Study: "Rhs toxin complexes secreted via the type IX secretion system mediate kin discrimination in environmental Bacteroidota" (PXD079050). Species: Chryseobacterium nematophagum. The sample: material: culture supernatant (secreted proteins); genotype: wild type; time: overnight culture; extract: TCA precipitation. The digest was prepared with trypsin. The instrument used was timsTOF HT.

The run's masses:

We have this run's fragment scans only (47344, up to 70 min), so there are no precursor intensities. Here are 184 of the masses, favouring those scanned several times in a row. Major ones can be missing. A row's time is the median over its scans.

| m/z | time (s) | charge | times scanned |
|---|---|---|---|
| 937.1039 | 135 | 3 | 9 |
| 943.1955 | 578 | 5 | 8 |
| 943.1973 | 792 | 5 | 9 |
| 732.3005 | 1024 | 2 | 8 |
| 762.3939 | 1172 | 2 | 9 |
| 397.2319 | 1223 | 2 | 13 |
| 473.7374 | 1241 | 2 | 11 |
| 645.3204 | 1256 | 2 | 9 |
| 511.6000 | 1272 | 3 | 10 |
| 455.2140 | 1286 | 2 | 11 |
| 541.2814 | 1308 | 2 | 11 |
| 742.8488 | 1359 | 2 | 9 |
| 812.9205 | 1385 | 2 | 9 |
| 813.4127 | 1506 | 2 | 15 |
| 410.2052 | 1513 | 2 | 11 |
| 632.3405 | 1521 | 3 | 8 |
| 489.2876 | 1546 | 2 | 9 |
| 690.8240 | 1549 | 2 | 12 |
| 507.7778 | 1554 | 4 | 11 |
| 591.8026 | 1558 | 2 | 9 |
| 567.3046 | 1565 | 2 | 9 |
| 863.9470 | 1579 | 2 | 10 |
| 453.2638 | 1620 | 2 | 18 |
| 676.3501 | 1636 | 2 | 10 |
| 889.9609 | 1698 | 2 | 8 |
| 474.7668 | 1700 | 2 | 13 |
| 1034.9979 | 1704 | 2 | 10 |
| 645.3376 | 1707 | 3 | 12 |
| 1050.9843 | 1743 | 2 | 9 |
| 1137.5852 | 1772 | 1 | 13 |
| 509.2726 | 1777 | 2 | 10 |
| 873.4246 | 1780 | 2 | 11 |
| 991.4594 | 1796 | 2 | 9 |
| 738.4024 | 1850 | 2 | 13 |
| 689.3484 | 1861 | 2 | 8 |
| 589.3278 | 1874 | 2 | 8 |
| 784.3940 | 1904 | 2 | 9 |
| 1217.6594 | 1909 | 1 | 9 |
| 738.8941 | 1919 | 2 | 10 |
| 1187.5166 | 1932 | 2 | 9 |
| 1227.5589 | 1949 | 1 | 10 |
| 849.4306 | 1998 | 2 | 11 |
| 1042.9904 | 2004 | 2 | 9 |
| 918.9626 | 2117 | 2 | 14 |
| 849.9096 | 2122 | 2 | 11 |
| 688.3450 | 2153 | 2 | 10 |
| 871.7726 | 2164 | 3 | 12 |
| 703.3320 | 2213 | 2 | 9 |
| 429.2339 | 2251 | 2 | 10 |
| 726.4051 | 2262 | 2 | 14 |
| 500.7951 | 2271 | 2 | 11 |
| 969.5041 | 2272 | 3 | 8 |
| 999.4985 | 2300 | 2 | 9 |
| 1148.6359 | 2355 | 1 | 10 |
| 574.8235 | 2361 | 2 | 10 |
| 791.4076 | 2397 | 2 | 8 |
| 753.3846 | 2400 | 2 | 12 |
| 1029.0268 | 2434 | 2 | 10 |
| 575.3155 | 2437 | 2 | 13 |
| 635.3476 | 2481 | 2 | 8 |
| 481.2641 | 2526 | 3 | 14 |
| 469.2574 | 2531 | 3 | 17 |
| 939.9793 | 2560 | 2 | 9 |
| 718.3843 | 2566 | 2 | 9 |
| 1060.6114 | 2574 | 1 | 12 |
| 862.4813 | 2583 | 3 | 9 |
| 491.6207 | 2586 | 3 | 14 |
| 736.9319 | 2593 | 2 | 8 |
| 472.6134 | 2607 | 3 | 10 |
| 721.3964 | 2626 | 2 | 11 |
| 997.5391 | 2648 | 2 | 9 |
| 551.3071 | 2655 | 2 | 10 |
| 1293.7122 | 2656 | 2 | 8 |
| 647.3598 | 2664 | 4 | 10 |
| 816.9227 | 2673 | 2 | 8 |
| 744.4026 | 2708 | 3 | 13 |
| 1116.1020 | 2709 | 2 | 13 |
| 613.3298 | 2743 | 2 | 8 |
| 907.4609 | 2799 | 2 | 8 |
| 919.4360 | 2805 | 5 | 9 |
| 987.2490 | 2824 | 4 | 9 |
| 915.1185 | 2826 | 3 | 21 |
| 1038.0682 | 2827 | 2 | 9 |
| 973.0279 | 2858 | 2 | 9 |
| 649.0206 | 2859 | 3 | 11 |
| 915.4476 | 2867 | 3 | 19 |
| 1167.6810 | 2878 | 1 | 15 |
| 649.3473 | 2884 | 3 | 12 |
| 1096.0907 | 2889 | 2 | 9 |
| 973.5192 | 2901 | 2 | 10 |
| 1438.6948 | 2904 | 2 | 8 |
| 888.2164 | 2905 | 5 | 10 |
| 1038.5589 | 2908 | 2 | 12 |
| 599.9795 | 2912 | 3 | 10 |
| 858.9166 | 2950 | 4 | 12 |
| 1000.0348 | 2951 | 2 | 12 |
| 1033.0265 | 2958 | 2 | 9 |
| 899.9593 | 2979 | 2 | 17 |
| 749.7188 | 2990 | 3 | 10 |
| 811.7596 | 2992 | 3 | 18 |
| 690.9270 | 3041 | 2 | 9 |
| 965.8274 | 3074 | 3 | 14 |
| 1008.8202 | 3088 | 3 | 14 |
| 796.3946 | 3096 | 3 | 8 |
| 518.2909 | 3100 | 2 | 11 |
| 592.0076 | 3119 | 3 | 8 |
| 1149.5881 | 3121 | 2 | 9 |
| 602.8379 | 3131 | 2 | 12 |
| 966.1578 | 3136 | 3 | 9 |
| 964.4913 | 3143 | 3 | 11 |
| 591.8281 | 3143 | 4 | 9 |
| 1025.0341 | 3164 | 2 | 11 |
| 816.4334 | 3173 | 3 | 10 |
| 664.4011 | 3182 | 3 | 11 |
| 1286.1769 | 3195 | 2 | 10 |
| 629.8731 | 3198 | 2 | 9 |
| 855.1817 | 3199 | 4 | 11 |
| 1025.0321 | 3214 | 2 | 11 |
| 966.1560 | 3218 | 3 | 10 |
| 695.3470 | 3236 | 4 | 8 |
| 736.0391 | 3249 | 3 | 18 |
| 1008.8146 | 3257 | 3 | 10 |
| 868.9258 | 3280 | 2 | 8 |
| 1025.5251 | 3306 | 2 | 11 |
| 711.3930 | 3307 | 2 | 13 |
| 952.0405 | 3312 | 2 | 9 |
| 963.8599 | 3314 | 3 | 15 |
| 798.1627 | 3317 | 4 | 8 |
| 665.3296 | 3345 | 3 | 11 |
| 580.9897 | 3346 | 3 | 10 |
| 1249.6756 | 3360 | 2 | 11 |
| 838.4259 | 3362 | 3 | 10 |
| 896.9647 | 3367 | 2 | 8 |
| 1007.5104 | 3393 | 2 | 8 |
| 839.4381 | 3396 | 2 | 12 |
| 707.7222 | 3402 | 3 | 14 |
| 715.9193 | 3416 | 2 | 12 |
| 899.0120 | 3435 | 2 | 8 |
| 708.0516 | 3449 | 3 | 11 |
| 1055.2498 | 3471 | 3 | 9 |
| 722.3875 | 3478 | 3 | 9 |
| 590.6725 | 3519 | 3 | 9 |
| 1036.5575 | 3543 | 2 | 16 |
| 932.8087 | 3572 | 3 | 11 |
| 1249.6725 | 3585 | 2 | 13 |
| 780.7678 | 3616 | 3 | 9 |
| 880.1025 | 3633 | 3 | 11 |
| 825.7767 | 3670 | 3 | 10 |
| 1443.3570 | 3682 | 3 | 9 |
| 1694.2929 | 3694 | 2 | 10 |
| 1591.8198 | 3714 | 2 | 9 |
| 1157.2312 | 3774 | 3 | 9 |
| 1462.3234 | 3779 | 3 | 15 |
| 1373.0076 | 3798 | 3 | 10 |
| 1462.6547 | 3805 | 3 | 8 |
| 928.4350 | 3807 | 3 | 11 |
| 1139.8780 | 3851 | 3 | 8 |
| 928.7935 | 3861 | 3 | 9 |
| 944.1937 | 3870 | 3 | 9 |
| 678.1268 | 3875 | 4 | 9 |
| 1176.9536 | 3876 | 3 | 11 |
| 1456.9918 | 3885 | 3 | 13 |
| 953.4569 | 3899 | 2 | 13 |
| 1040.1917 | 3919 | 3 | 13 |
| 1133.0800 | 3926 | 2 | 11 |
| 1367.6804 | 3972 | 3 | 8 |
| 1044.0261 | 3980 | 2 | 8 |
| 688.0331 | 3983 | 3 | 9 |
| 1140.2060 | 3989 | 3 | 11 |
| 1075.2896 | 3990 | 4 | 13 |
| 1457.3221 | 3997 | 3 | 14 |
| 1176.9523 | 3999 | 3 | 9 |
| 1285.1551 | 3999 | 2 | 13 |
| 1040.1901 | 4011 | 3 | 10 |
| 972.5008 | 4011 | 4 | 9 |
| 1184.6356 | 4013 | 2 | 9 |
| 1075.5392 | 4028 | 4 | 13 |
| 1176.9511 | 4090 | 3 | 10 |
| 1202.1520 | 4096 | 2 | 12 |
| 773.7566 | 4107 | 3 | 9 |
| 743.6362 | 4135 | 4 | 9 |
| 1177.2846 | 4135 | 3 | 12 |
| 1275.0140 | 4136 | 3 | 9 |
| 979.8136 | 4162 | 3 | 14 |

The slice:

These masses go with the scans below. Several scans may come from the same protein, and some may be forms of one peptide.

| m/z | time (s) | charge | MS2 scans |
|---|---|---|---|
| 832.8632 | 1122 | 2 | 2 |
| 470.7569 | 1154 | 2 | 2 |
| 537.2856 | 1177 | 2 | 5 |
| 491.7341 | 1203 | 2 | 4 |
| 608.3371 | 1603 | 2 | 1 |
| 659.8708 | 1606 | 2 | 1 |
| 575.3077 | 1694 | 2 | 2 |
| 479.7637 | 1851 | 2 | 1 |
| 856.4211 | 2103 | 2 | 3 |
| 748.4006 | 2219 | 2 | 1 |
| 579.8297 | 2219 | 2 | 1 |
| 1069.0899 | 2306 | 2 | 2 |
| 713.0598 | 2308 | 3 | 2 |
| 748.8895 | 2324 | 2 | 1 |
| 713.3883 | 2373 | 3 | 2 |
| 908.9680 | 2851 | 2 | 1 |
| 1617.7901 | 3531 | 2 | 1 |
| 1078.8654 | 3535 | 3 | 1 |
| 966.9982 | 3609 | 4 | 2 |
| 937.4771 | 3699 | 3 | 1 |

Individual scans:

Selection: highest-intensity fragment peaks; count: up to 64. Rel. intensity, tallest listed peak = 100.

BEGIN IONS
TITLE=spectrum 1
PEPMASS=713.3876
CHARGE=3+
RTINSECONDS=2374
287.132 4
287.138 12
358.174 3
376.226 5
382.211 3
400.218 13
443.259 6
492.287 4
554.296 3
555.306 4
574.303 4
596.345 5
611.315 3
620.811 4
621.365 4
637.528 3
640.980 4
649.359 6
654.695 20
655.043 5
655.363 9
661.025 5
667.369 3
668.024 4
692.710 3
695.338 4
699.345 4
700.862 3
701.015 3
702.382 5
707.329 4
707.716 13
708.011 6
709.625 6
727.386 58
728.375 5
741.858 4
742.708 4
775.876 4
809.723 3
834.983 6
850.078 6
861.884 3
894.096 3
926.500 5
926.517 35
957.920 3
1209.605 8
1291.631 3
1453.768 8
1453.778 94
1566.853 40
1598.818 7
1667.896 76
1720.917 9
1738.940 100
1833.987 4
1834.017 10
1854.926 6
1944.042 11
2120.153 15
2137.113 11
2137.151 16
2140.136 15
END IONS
Hits:
1. TGQLATIPISDQ[+0.9840]GRNPIEVK	toss-up
2. TGQLATIPISDQGRN[+0.9840]PIEVK	long shot
3. TGQIATIPISDQ[+0.9840]GRNPIEVK	long shot
From: Thiol-activated cytolysin (D1631_06400, A0A3M7L8Z7), if the peptide is right
Labelled peaks, assuming the first: [(287.138, "b3"), (382.211, "b4-H2O"), (400.218, "b4"), (554.296, "b6-H2O"), (667.369, "b7-H2O"), (707.716, "precursor-NH3^3"), (727.386, "y13^2"), (926.517, "y17^2"), (1209.605, "b12-NH3"), (1453.768, "y13"), (1566.853, "y14"), (1667.896, "y15"), (1720.917, "y16-H2O"), (1738.940, "y16"), (1834.017, "y17-H2O")]

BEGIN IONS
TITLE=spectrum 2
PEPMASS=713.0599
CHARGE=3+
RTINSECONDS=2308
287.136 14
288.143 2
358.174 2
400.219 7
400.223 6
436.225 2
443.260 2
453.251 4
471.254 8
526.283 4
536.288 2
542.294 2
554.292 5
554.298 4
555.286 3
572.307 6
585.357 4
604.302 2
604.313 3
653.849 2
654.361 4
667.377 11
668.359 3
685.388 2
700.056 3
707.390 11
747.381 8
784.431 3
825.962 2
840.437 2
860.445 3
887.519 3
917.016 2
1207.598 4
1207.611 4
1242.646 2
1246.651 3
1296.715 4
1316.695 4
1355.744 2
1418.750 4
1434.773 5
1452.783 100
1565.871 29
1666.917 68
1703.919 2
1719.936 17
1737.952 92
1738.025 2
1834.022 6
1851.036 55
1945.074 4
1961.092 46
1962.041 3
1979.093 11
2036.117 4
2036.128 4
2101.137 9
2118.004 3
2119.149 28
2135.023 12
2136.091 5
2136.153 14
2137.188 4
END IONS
Hits:
1. TGQLATIPISDQGRNPIEVK	toss-up
2. TGQIATIPISDQGRNPIEVK	toss-up
The sequence fits with Ile and with Leu.
From: Thiol-activated cytolysin (D1631_06400, A0A3M7L8Z7)
Labelled peaks, assuming the first: [(287.136, "b3"), (400.219, "b4"), (443.260, "a5"), (453.251, "b5-H2O"), (471.254, "b5"), (554.292, "b6-H2O"), (572.307, "b6"), (585.357, "y5"), (667.377, "b7-H2O"), (668.359, "b7-NH3"), (685.388, "b7"), (707.390, "precursor-NH3^3"), (917.016, "y17-H2O^2"), (1242.646, "y11"), (1434.773, "y13-H2O"), (1452.783, "y13"), (1565.871, "y14"), (1666.917, "y15"), (1719.936, "y16-H2O"), (1737.952, "y16"), (1834.022, "y17-NH3"), (1851.036, "y17"), (1961.092, "y18-H2O"), (1979.093, "y18"), (2036.117, "y19")]

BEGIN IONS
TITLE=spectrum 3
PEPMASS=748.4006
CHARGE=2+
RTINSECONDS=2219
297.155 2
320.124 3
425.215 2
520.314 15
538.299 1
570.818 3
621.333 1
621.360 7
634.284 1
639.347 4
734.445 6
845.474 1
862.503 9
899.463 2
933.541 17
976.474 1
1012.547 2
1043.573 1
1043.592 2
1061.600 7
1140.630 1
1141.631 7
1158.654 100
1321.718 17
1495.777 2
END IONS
Hits:
1. SSYPQAQLTPYIK	near certain
From: Thiol-activated cytolysin (D1631_06400, A0A3M7L8Z7)
Labelled peaks: [(297.155, "internal PQA"), (320.124, "b3-H2O"), (425.215, "internal PQAQ"), (520.314, "y4"), (538.299, "internal PQAQL"), (621.360, "y5"), (634.284, "b6"), (639.347, "internal PQAQLT"), (734.445, "y6"), (845.474, "y7-NH3"), (862.503, "y7"), (933.541, "y8"), (976.474, "b9"), (1043.592, "y9-H2O"), (1061.600, "y9"), (1141.631, "y10-NH3"), (1158.654, "y10"), (1321.718, "y11"), (1495.777, "precursor")]

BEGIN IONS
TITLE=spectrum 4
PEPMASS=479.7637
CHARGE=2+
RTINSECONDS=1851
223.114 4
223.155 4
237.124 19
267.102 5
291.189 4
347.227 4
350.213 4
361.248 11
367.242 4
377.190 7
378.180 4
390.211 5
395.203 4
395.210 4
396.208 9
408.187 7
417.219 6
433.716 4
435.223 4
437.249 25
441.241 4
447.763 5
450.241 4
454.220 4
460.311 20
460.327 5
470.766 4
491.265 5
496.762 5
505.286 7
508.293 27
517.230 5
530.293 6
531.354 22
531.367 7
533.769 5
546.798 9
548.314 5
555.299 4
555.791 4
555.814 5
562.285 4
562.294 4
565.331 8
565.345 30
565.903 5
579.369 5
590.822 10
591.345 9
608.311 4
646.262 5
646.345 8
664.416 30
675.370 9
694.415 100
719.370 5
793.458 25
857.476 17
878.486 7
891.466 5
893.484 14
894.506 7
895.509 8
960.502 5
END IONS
Hits:
1. TYYAVTLK	near certain
From: Thiol-activated cytolysin (D1631_06400, A0A3M7L8Z7)
Labelled peaks: [(237.124, "a2"), (361.248, "y3"), (435.223, "internal YAVT"), (460.311, "y4"), (470.766, "precursor-H2O^2"), (531.354, "y5"), (694.415, "y6"), (857.476, "y7")]
Looks chimeric with: KEHLVEATNTEVKVYR [z=4] - b3 395.203, y3 437.249, y4 565.345, y5 664.416, y6 793.458, y7 894.506

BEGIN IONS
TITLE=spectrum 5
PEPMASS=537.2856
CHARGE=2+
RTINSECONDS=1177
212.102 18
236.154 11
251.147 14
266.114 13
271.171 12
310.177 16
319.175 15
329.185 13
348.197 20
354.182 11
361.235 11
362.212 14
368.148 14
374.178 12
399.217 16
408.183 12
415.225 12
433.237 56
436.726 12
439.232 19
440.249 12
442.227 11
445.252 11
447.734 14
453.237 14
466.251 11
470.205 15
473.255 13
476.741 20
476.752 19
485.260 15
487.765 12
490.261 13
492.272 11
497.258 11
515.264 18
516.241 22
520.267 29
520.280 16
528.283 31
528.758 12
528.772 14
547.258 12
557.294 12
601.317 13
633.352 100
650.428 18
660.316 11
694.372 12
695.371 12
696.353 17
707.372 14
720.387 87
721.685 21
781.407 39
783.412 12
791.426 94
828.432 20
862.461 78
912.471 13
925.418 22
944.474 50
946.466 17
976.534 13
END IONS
Hits:
1. NPAASISASQK	near certain
From: Thiol-activated cytolysin (D1631_06400, A0A3M7L8Z7)
Labelled peaks: [(212.102, "b2"), (266.114, "b3-NH3"), (354.182, "b4"), (415.225, "y4-H2O"), (433.237, "y4"), (440.249, "internal PAASI"), (520.267, "y5"), (528.283, "precursor-H2O^2"), (528.772, "precursor-NH3^2"), (633.352, "y6"), (720.387, "y7"), (791.426, "y8"), (862.461, "y9")]

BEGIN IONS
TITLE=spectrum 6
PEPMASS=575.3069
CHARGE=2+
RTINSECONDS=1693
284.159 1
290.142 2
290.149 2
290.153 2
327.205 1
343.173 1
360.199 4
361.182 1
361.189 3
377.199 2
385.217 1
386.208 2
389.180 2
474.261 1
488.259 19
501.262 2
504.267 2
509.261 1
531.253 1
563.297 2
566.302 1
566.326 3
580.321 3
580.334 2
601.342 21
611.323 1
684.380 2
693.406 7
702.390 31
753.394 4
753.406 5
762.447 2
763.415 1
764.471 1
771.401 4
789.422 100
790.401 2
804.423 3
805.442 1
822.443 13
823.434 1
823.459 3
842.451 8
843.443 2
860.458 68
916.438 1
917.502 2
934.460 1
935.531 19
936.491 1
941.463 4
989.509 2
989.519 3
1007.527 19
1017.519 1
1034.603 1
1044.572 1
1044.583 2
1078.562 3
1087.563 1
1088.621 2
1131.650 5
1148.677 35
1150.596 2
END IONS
Hits:
1. AAFASTLQNAR	near certain
From: Thiol-activated cytolysin (D1631_06400, A0A3M7L8Z7)
Labelled peaks: [(290.149, "b3"), (343.173, "b4-H2O"), (360.199, "y3"), (361.189, "b4"), (386.208, "y7-H2O^2"), (488.259, "y4"), (504.267, "y9^2"), (531.253, "b6-H2O"), (566.302, "precursor-H2O^2"), (601.342, "y5"), (684.380, "y6-H2O"), (702.390, "y6"), (789.422, "y7"), (842.451, "y8-H2O"), (860.458, "y8"), (989.519, "y9-H2O"), (1007.527, "y9"), (1078.562, "y10")]

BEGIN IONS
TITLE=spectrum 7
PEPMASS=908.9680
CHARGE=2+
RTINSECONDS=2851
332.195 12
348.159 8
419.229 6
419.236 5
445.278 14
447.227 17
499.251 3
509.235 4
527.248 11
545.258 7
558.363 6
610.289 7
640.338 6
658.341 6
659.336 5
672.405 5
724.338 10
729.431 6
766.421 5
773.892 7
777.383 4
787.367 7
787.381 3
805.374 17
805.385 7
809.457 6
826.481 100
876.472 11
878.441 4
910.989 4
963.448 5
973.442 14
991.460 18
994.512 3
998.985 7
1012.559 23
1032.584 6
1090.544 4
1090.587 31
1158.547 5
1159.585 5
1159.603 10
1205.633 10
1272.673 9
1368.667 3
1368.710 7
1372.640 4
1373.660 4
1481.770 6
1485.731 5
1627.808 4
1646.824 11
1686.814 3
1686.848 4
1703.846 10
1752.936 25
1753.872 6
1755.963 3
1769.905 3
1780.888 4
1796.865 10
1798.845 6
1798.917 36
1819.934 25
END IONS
Hits:
1. LGTGSELM[+15.9949]WPGNIIQGK	near certain
From: Thiol-activated cytolysin (D1631_06400, A0A3M7L8Z7)
Labelled peaks: [(332.195, "y3"), (445.278, "y4"), (527.248, "b6-H2O"), (545.258, "b6"), (558.363, "y5"), (640.338, "b7-H2O"), (658.341, "b7"), (672.405, "y6"), (729.431, "y7"), (777.383, "a8"), (787.367, "b8-H2O"), (805.374, "b8"), (809.457, "y8-NH3"), (826.481, "y8"), (973.442, "b9-H2O"), (991.460, "b9"), (1012.559, "y9"), (1159.585, "y10"), (1272.673, "y11"), (1481.770, "y14-CH4SO"), (1485.731, "b14"), (1646.824, "y15"), (1686.814, "y16-NH3"), (1703.846, "y16")]
Looks chimeric with: TM[+15.9949]VVYNPDITNYIVR [z=2] - b3 348.159, b4 447.227, b5 610.289, b6 724.338, y9 1090.587

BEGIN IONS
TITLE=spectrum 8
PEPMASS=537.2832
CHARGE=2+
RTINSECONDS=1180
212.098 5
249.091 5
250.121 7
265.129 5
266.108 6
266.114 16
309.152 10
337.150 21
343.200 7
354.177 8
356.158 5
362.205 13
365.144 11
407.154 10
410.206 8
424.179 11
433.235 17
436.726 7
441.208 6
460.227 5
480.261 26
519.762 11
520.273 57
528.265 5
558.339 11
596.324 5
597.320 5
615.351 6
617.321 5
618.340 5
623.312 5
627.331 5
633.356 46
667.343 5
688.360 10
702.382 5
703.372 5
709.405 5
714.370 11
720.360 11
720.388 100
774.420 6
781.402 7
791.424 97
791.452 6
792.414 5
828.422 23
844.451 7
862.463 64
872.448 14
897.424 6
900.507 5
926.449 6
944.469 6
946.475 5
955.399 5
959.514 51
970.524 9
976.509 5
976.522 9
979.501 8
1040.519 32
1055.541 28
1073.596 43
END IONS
The same precursor as scan 5 and at about the same time. Recurring here: scan 5's b4, y4, y5, y6, y7, y8 and y9.
Hits:
1. NPAASISASQK	near certain
From: Thiol-activated cytolysin (D1631_06400, A0A3M7L8Z7)
Labelled peaks: [(265.129, "b3-H2O"), (266.114, "b3-NH3"), (337.150, "b4-NH3"), (343.200, "internal AASI"), (354.177, "b4"), (362.205, "y3"), (424.179, "b5-NH3"), (433.235, "y4"), (441.208, "b5"), (480.261, "y10^2"), (520.273, "y5"), (615.351, "y6-H2O"), (623.312, "b7-H2O"), (633.356, "y6"), (702.382, "y7-H2O"), (720.388, "y7"), (791.424, "y8"), (844.451, "y9-H2O"), (862.463, "y9"), (959.514, "y10")]

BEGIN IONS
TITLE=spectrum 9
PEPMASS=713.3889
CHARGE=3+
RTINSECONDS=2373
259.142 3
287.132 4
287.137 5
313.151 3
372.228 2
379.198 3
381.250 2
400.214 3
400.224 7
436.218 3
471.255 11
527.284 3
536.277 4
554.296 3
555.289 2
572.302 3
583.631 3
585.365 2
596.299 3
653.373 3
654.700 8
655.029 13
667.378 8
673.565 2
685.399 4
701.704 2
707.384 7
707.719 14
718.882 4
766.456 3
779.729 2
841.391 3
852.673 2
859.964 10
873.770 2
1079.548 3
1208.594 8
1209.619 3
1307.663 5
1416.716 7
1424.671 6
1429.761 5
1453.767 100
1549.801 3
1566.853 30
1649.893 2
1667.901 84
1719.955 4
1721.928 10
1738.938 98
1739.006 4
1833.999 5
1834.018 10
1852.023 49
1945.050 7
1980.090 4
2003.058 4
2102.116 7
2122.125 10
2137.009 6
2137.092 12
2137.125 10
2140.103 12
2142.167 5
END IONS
Hits:
1. TGQLATIPISDQ[+0.9840]GRNPIEVK	toss-up
2. TGQLATIPISDQGRN[+0.9840]PIEVK	long shot
3. TGQIATIPISDQ[+0.9840]GRNPIEVK	long shot
From: Thiol-activated cytolysin (D1631_06400, A0A3M7L8Z7)
Labelled peaks, assuming the first: [(259.142, "a3"), (287.137, "b3"), (372.228, "a4"), (400.224, "b4"), (471.255, "b5"), (554.296, "b6-H2O"), (572.302, "b6"), (585.365, "y5"), (667.378, "b7-H2O"), (685.399, "b7"), (707.384, "precursor-H2O^3"), (707.719, "precursor-NH3^3"), (718.882, "y13-NH3^2"), (1208.594, "b12-H2O"), (1209.619, "b12-NH3"), (1453.767, "y13"), (1549.801, "y14-NH3"), (1566.853, "y14"), (1649.893, "y15-H2O"), (1667.901, "y15"), (1721.928, "y16-NH3"), (1738.938, "y16"), (1833.999, "y17-H2O"), (1852.023, "y17"), (1980.090, "y18")]

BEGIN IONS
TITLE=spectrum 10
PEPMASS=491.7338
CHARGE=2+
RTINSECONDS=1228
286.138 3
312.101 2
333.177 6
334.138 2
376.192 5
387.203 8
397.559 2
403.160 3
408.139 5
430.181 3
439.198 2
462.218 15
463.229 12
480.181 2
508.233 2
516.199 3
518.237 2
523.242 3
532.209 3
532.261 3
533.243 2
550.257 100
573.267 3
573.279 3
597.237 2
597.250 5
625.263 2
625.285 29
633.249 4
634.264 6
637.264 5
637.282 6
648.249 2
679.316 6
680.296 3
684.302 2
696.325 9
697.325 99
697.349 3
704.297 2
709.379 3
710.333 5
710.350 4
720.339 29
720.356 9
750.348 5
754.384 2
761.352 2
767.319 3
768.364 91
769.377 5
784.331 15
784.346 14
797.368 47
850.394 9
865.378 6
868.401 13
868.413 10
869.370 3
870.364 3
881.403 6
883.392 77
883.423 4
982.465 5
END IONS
Hits:
1. VDAFSSNSR	near certain
From: Thiol-activated cytolysin (D1631_06400, A0A3M7L8Z7)
Labelled peaks: [(286.138, "b3"), (334.138, "internal DAF"), (376.192, "y3"), (463.229, "y4"), (550.257, "y5"), (679.316, "y6-H2O"), (680.296, "y6-NH3"), (697.325, "y6"), (704.297, "b7-NH3"), (750.348, "y7-H2O"), (768.364, "y7"), (865.378, "y8-H2O"), (883.392, "y8")]

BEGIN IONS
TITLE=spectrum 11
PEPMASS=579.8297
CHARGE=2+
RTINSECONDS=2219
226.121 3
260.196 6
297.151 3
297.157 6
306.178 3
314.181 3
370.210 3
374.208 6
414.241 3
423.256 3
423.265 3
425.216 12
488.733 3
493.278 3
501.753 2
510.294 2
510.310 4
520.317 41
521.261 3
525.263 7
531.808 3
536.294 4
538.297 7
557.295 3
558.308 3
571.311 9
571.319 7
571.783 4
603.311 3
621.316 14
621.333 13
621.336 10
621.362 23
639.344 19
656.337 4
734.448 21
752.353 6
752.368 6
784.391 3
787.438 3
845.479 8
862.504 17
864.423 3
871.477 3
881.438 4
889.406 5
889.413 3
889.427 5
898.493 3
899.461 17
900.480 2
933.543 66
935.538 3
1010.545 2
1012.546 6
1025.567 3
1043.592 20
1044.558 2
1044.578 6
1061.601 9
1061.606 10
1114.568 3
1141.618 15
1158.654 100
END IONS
Against scan 3, this peptide measures about 337.14 Da lighter. The peaks in common include that scan's y4, y5, y6, y7, y8 and y9. Shifted by that mass: that scan's b9 to 639.344 (b6 here).
Hits:
1. PQAQLTPYIK	near certain
From: Thiol-activated cytolysin (D1631_06400, A0A3M7L8Z7)
Labelled peaks: [(226.121, "b2"), (260.196, "y2"), (297.157, "b3"), (374.208, "internal PYI"), (423.265, "y3"), (425.216, "b4"), (520.317, "y4"), (538.297, "b5"), (571.319, "precursor-NH3^2"), (621.336, "b6-H2O"), (621.362, "y5"), (639.344, "b6"), (734.448, "y6"), (845.479, "y7-NH3"), (862.504, "y7"), (881.438, "b8-H2O"), (899.461, "b8"), (933.543, "y8"), (1012.546, "b9"), (1043.592, "y9-H2O"), (1044.578, "y9-NH3"), (1061.601, "y9"), (1158.654, "precursor")]

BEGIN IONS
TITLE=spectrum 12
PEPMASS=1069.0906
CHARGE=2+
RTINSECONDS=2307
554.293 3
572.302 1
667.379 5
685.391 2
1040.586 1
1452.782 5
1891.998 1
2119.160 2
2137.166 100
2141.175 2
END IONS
Hits:
1. TGQLATIPISDQGRNPIEVK	long shot
2. TGQIATIPISDQGRNPIEVK	long shot
The sequence fits with Ile and with Leu.
From: Thiol-activated cytolysin (D1631_06400, A0A3M7L8Z7), if the peptide is right
Labelled peaks, assuming the first: [(554.293, "b6-H2O"), (572.302, "b6"), (667.379, "b7-H2O"), (685.391, "b7"), (1040.586, "y9"), (1452.782, "y13"), (1891.998, "b18"), (2137.166, "precursor")]

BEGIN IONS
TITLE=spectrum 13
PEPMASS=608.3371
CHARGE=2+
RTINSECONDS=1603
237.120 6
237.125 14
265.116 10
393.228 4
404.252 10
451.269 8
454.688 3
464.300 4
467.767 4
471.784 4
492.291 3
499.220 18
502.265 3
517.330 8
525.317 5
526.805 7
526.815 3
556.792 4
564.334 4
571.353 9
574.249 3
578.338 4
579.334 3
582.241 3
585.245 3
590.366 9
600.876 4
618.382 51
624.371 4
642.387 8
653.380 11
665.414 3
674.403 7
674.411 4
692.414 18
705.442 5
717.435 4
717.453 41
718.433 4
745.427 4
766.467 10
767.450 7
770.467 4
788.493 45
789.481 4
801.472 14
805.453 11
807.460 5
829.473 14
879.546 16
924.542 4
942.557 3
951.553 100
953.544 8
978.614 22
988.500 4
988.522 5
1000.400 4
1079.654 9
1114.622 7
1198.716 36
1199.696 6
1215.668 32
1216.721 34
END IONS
Relative to scan 4, the neutral mass is about 257.15 Da heavier. Moved by the same mass: that scan's y3 to 618.382 (y5 here), y4 to 717.453 (y6 here), y5 to 788.493 (y7 here), y6 to 951.553 (y8 here), y7 to 1114.622 (y9 here).
Hits:
1. TYYAVTLKQ[+0.9840]K	likely
From: Thiol-activated cytolysin (D1631_06400, A0A3M7L8Z7), if the peptide is right
Labelled peaks: [(237.125, "a2"), (265.116, "b2"), (404.252, "y3"), (467.767, "y8-NH3^2"), (499.220, "b4"), (517.330, "y4"), (618.382, "y5"), (717.453, "y6"), (770.467, "y7-H2O"), (788.493, "y7"), (951.553, "y8"), (1114.622, "y9"), (1215.668, "precursor")]

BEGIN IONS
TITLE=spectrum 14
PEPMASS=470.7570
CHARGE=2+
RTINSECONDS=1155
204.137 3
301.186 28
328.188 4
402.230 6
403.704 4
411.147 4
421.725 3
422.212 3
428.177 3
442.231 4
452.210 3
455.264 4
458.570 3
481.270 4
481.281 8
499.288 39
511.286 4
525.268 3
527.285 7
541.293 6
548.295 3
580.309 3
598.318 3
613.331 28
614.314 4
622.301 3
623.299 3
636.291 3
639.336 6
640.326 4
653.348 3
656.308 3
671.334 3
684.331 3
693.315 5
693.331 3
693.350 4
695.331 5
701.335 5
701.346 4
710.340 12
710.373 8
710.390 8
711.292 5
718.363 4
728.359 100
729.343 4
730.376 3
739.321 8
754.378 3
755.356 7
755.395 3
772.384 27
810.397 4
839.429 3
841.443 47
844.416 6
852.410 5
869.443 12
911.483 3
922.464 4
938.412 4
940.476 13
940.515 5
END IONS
Hits:
1. VIDNPTPGK	near certain
From: Thiol-activated cytolysin (D1631_06400, A0A3M7L8Z7)
Labelled peaks: [(204.137, "y2"), (301.186, "y3"), (328.188, "b3"), (402.230, "y4"), (428.177, "internal DNPT"), (442.231, "b4"), (481.281, "y5-H2O"), (499.288, "y5"), (613.331, "y6"), (623.299, "b6-NH3"), (640.326, "b6"), (710.340, "y7-H2O"), (728.359, "y7"), (841.443, "y8"), (940.515, "precursor")]

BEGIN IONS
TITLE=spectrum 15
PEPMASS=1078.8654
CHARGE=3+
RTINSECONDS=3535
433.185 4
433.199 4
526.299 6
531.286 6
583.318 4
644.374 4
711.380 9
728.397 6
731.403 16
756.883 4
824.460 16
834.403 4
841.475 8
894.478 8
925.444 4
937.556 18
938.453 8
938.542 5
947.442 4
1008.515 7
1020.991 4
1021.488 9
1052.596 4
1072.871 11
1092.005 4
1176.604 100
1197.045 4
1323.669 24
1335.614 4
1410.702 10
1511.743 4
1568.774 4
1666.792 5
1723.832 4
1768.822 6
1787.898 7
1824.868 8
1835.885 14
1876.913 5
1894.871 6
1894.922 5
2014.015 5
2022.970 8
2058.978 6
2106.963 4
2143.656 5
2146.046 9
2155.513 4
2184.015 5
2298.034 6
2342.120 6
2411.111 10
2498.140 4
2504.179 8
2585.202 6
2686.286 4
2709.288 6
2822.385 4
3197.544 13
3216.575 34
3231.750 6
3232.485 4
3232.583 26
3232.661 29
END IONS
Hits:
1. VQNALGQIINSYYDSGTSFPANYSIDIQR	near certain
From: Thiol-activated cytolysin (D1631_06400, A0A3M7L8Z7)
Labelled peaks: [(526.299, "b5"), (531.286, "y4"), (583.318, "b6"), (644.374, "y5"), (711.380, "b7"), (731.403, "y6"), (824.460, "b8"), (894.478, "y7"), (937.556, "b9"), (1008.515, "y8"), (1072.871, "precursor-H2O^3"), (1176.604, "y10"), (1197.045, "y21-H2O^2"), (1323.669, "y11"), (1410.702, "y12"), (1511.743, "y13"), (1568.774, "y14"), (1666.792, "b15"), (1723.832, "b16"), (1824.868, "b17"), (1894.871, "b18-NH3"), (2058.978, "b19"), (2184.015, "y19"), (2298.034, "y20"), (2411.111, "y21"), (2504.179, "b23"), (2686.286, "b25-H2O"), (2709.288, "y24"), (2822.385, "y25")]

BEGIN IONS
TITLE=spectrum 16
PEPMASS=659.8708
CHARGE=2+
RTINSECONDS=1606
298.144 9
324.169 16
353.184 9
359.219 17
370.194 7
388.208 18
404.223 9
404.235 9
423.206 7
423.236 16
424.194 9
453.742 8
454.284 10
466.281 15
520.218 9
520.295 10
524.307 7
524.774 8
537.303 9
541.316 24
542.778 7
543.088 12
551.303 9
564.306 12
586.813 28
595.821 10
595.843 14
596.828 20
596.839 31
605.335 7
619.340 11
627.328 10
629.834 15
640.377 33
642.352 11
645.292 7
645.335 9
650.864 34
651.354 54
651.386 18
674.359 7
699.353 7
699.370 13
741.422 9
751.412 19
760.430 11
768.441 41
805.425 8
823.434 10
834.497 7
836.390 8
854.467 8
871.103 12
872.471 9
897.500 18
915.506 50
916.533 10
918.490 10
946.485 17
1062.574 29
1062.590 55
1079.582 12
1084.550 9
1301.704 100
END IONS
Hits:
1. QKFFQVSVHAK	near certain
From: Thiol-activated cytolysin (D1631_06400, A0A3M7L8Z7)
Labelled peaks: [(324.169, "internal SVH"), (404.223, "b3"), (423.206, "internal FFQ"), (423.236, "internal VSVH"), (454.284, "y4"), (541.316, "y5"), (542.778, "b9-NH3^2"), (551.303, "b4"), (586.813, "b10^2"), (595.843, "y10^2"), (640.377, "y6"), (650.864, "precursor-H2O^2"), (651.354, "precursor-NH3^2"), (751.412, "y7-NH3"), (768.441, "y7"), (897.500, "y8-H2O"), (915.506, "y8"), (1062.574, "y9"), (1084.550, "b9-NH3")]

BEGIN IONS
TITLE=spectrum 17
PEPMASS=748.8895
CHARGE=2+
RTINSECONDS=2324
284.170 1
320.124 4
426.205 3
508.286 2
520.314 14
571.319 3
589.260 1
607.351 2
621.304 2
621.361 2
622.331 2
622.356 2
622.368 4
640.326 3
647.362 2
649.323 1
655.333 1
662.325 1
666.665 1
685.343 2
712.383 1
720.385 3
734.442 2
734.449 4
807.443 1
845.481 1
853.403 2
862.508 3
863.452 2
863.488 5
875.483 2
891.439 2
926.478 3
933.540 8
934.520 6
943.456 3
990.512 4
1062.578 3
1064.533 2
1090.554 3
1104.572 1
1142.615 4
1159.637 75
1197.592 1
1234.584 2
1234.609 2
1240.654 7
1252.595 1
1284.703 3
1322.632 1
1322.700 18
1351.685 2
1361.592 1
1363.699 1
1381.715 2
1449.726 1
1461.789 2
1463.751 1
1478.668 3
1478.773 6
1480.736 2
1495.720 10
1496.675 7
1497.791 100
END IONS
Relative to scan 3, this peptide measures about 0.98 Da heavier. Shared peaks include scan 3's y4, y5 and y6. Shifted by that mass: scan 3's y7 to 863.488, y8 to 934.520, y9 to 1062.578, y10 to 1159.637, y11 to 1322.700.
Hits:
1. SSYPQAQ[+0.9840]LTPYIK	likely
2. SSYPQ[+0.9840]AQLTPYIK	long shot
The doubt is over which residue is modified.
From: Thiol-activated cytolysin (D1631_06400, A0A3M7L8Z7)
Labelled peaks, assuming the first: [(320.124, "b3-H2O"), (520.314, "y4"), (571.319, "y10-H2O^2"), (621.361, "y5"), (640.326, "internal PQAQ[+0.9840]LT"), (734.442, "y6"), (845.481, "y7-H2O"), (863.488, "y7"), (934.520, "y8"), (1062.578, "y9"), (1142.615, "y10-NH3"), (1159.637, "y10"), (1322.700, "y11")]

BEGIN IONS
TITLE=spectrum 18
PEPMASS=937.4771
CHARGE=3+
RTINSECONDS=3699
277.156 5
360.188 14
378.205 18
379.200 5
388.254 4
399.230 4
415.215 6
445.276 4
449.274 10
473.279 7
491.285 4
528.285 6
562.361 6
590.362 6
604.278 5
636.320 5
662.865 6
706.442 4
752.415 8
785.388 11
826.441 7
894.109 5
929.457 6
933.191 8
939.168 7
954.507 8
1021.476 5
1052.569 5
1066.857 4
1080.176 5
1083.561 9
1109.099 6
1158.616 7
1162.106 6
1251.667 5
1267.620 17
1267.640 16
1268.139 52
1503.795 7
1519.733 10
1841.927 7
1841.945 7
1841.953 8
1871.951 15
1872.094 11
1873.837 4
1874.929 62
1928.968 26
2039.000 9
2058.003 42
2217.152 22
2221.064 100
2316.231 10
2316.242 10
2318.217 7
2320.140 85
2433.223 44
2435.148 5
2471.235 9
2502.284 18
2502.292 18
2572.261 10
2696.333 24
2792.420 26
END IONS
Hits:
1. LYTLVYESEESATKIEQALNFAYK	near certain
From: Thiol-activated cytolysin (D1631_06400, A0A3M7L8Z7)
Labelled peaks: [(277.156, "b2"), (360.188, "b3-H2O"), (378.205, "b3"), (473.279, "b4-H2O"), (491.285, "b4"), (528.285, "y4"), (562.361, "a5"), (590.362, "b5"), (662.865, "y11^2"), (826.441, "y7"), (954.507, "y8"), (1083.561, "y9"), (1267.640, "y22^2"), (1841.927, "y16"), (1928.968, "y17"), (2039.000, "b18-NH3"), (2058.003, "y18"), (2221.064, "y19"), (2320.140, "y20"), (2433.223, "y21")]

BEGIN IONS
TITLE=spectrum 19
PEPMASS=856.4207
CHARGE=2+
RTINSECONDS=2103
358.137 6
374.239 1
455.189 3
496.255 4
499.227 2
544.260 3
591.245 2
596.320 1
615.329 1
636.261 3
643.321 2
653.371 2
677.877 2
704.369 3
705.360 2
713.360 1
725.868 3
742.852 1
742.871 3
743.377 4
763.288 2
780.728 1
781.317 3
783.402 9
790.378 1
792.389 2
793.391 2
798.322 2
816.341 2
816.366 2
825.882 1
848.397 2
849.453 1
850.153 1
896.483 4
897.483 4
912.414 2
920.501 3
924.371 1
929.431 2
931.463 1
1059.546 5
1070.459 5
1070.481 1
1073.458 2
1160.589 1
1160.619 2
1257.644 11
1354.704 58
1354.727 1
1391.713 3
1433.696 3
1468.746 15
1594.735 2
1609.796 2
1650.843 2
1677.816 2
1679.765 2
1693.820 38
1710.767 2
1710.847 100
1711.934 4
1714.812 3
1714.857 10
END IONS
Hits:
1. QDNPPTYISTVTYGR	near certain
From: Thiol-activated cytolysin (D1631_06400, A0A3M7L8Z7)
Labelled peaks: [(358.137, "b3"), (455.189, "b4"), (496.255, "y4"), (636.261, "b6-NH3"), (725.868, "y13-H2O^2"), (783.402, "y7"), (792.389, "y14^2"), (816.341, "b7"), (896.483, "y8"), (897.483, "y8+i"), (912.414, "b8-NH3"), (929.431, "b8"), (1059.546, "y9"), (1160.589, "y10"), (1257.644, "y11"), (1354.704, "y12"), (1468.746, "y13")]

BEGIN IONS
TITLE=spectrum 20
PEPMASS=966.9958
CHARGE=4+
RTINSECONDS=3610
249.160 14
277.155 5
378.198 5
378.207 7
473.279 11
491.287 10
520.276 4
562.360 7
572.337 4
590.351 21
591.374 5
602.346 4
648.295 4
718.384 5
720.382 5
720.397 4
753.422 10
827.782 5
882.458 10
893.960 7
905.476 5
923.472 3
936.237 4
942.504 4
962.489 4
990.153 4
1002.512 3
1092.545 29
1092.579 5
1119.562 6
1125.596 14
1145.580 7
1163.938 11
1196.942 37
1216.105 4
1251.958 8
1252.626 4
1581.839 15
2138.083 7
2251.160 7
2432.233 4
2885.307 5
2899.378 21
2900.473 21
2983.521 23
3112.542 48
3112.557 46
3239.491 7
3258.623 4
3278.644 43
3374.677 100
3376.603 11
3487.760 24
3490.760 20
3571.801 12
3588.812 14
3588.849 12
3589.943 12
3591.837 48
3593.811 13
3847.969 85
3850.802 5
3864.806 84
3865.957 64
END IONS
Relative to scan 18, this peptide measures about 1054.54 Da heavier. Shared peaks include scan 18's b2, b3, b4 and b5. Moved by the same mass: scan 18's y9 to 2138.083 (y20 here), y17 to 2983.521 (y28 here), y18 to 3112.542 (y29 here), y20 to 3374.677 (y31 here), y21 to 3487.760 (y32 here).
Hits:
1. LYTLVYESEESATKIEQALNFAYKNPAASISASQK	very likely
From: Thiol-activated cytolysin (D1631_06400, A0A3M7L8Z7)
Labelled peaks: [(249.160, "a2"), (277.155, "b2"), (378.198, "b3"), (473.279, "b4-H2O"), (491.287, "b4"), (520.276, "y5"), (562.360, "a5"), (572.337, "b5-H2O"), (590.351, "b5"), (718.384, "y14^2"), (720.382, "y7"), (753.422, "b6"), (882.458, "b7"), (905.476, "y17^2"), (942.504, "y10-NH3"), (962.489, "precursor-H2O^4"), (1092.545, "y30^3"), (1196.942, "y33^3"), (2138.083, "y20"), (2251.160, "y21"), (2983.521, "y28"), (3112.542, "y29"), (3258.623, "y30-NH3"), (3374.677, "y31"), (3487.760, "y32"), (3571.801, "y33-NH3"), (3588.812, "y33")]

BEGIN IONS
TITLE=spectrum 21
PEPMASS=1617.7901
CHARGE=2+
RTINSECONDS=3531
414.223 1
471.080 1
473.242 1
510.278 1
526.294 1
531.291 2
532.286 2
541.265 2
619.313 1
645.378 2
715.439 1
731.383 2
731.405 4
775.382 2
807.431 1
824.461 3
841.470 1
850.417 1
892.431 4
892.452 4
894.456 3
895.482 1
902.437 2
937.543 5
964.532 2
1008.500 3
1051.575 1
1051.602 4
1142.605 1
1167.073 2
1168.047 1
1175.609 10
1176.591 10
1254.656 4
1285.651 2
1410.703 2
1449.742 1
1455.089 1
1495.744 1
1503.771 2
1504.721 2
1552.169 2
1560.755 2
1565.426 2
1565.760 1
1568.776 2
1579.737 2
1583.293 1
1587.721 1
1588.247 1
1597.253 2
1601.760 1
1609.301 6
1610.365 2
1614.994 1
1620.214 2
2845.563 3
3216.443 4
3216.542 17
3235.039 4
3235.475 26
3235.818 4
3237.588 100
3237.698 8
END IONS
Same neutral mass as scan 15, in a different charge state and at about the same time. Recurring here: scan 15's b8, b9, y4, y6, y8, y10, y12 and y14.
Hits:
1. VQNALGQIINSYYDSGTSFPANYSIDIQR	very likely
From: Thiol-activated cytolysin (D1631_06400, A0A3M7L8Z7)
Labelled peaks: [(526.294, "b5"), (531.291, "y4"), (731.405, "y6"), (807.431, "b8-NH3"), (824.461, "b8"), (894.456, "y7"), (937.543, "b9"), (1008.500, "y8"), (1051.602, "b10"), (1176.591, "y10"), (1410.703, "y12"), (1568.776, "y14"), (1609.301, "precursor-NH3^2")]

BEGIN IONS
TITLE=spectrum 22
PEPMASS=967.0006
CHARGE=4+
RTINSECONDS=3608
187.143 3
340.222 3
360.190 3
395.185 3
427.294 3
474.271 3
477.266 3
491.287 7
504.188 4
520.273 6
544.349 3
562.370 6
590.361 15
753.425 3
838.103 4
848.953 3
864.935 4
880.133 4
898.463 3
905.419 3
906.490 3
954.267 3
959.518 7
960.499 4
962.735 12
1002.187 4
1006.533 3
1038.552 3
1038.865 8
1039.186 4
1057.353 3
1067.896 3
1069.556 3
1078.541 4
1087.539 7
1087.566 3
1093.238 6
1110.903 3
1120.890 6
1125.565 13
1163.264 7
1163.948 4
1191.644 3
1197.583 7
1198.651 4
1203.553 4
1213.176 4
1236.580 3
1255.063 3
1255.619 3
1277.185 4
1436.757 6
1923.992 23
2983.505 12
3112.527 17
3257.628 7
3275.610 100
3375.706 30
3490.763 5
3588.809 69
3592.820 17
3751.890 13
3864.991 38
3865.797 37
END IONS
Same precursor as scan 20 and at about the same time. The peaks in common include that scan's b4, b5, b6, y5, y28, y29 and y33.
Hits:
1. LYTLVYESEESATKIEQALNFAYKNPAASISASQK	very likely
From: Thiol-activated cytolysin (D1631_06400, A0A3M7L8Z7)
Labelled peaks: [(360.190, "b3-H2O"), (491.287, "b4"), (520.273, "y5"), (590.361, "b5"), (753.425, "b6"), (880.133, "y25^3"), (959.518, "y10"), (962.735, "precursor-NH3^4"), (1069.556, "y20^2"), (1125.565, "y31^3"), (1163.264, "y32^3"), (2983.505, "y28"), (3112.527, "y29"), (3257.628, "y30-H2O"), (3275.610, "y30"), (3588.809, "y33"), (3751.890, "y34")]

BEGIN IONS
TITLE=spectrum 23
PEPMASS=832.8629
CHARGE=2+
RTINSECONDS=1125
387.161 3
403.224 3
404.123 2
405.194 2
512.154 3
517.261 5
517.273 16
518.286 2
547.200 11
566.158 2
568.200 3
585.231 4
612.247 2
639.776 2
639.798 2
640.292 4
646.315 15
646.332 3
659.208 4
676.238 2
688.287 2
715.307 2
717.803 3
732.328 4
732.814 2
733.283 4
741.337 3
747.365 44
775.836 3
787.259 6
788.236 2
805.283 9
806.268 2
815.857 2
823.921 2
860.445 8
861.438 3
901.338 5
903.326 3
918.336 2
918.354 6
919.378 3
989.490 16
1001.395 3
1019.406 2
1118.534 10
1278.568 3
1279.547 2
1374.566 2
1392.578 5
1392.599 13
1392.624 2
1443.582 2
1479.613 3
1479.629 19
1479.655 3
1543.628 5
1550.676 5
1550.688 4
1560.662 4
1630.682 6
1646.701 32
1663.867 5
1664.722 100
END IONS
Hits:
1. NASNC[+57.0215]EEITENQQK	near certain
From: Thiol-activated cytolysin (D1631_06400, A0A3M7L8Z7)
Labelled peaks: [(387.161, "b4"), (403.224, "y3"), (404.123, "internal NC[+57.0215]E"), (517.273, "y4"), (547.200, "b5"), (639.776, "y10^2"), (646.315, "y5"), (659.208, "b6-NH3"), (676.238, "b6"), (688.287, "y11-NH3^2"), (747.365, "y6"), (775.836, "y13^2"), (787.259, "b7-H2O"), (788.236, "b7-NH3"), (805.283, "b7"), (860.445, "y7"), (901.338, "b8-NH3"), (918.354, "b8"), (989.490, "y8"), (1001.395, "b9-H2O"), (1019.406, "b9"), (1118.534, "y9"), (1278.568, "y10"), (1392.599, "y11"), (1479.629, "y12"), (1550.676, "y13"), (1664.722, "precursor")]

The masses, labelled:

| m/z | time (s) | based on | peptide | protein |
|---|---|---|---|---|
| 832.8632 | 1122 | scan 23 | NASNC[+57.0215]EEITENQQK | Thiol-activated cytolysin (A0A3M7L8Z7) |
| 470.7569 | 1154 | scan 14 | VIDNPTPGK | Thiol-activated cytolysin (A0A3M7L8Z7) |
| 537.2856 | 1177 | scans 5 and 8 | NPAASISASQK | Thiol-activated cytolysin (A0A3M7L8Z7) |
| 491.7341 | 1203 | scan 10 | VDAFSSNSR | Thiol-activated cytolysin (A0A3M7L8Z7) |
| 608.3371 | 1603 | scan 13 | TYYAVTLKQ[+0.9840]K (uncertain) | Thiol-activated cytolysin (A0A3M7L8Z7), if the peptide is right |
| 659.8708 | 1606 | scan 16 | QKFFQVSVHAK | Thiol-activated cytolysin (A0A3M7L8Z7) |
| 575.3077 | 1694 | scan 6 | AAFASTLQNAR | Thiol-activated cytolysin (A0A3M7L8Z7) |
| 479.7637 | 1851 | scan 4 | TYYAVTLK | Thiol-activated cytolysin (A0A3M7L8Z7) |
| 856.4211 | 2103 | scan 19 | QDNPPTYISTVTYGR | Thiol-activated cytolysin (A0A3M7L8Z7) |
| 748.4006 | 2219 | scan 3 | SSYPQAQLTPYIK | Thiol-activated cytolysin (A0A3M7L8Z7) |
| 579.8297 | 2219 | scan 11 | PQAQLTPYIK | Thiol-activated cytolysin (A0A3M7L8Z7) |
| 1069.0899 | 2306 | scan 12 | TGQLATIPISDQGRNPIEVK (only a guess) | Thiol-activated cytolysin (A0A3M7L8Z7), if the peptide is right |
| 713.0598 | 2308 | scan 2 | TGQLATIPISDQGRNPIEVK (I or L uncertain) | Thiol-activated cytolysin (A0A3M7L8Z7) |
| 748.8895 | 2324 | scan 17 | SSYPQAQ[+0.9840]LTPYIK (site uncertain) | Thiol-activated cytolysin (A0A3M7L8Z7) |
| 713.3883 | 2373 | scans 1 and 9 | TGQLATIPISDQ[+0.9840]GRNPIEVK (only a guess) | Thiol-activated cytolysin (A0A3M7L8Z7), if the peptide is right |
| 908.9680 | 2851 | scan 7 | LGTGSELM[+15.9949]WPGNIIQGK | Thiol-activated cytolysin (A0A3M7L8Z7) |
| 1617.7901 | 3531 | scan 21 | VQNALGQIINSYYDSGTSFPANYSIDIQR | Thiol-activated cytolysin (A0A3M7L8Z7) |
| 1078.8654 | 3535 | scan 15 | VQNALGQIINSYYDSGTSFPANYSIDIQR | Thiol-activated cytolysin (A0A3M7L8Z7) |
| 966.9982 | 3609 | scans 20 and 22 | LYTLVYESEESATKIEQALNFAYKNPAASISASQK | Thiol-activated cytolysin (A0A3M7L8Z7) |
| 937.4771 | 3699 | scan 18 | LYTLVYESEESATKIEQALNFAYK | Thiol-activated cytolysin (A0A3M7L8Z7) |

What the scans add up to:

- Scans 2, 3, 4, 5, 6, 7, 8, 9, 10, 11, 14, 15, 16, 17, 18, 19, 20, 21, 22 and 23: 15 peptides of Thiol-activated cytolysin (D1631_06400, A0A3M7L8Z7). These scans cover residues 63-76, 84-100, 104-132, 138-175, 211-229 and 241-314 of its 537 residues. Scans 1, 12 and 13 may belong here too.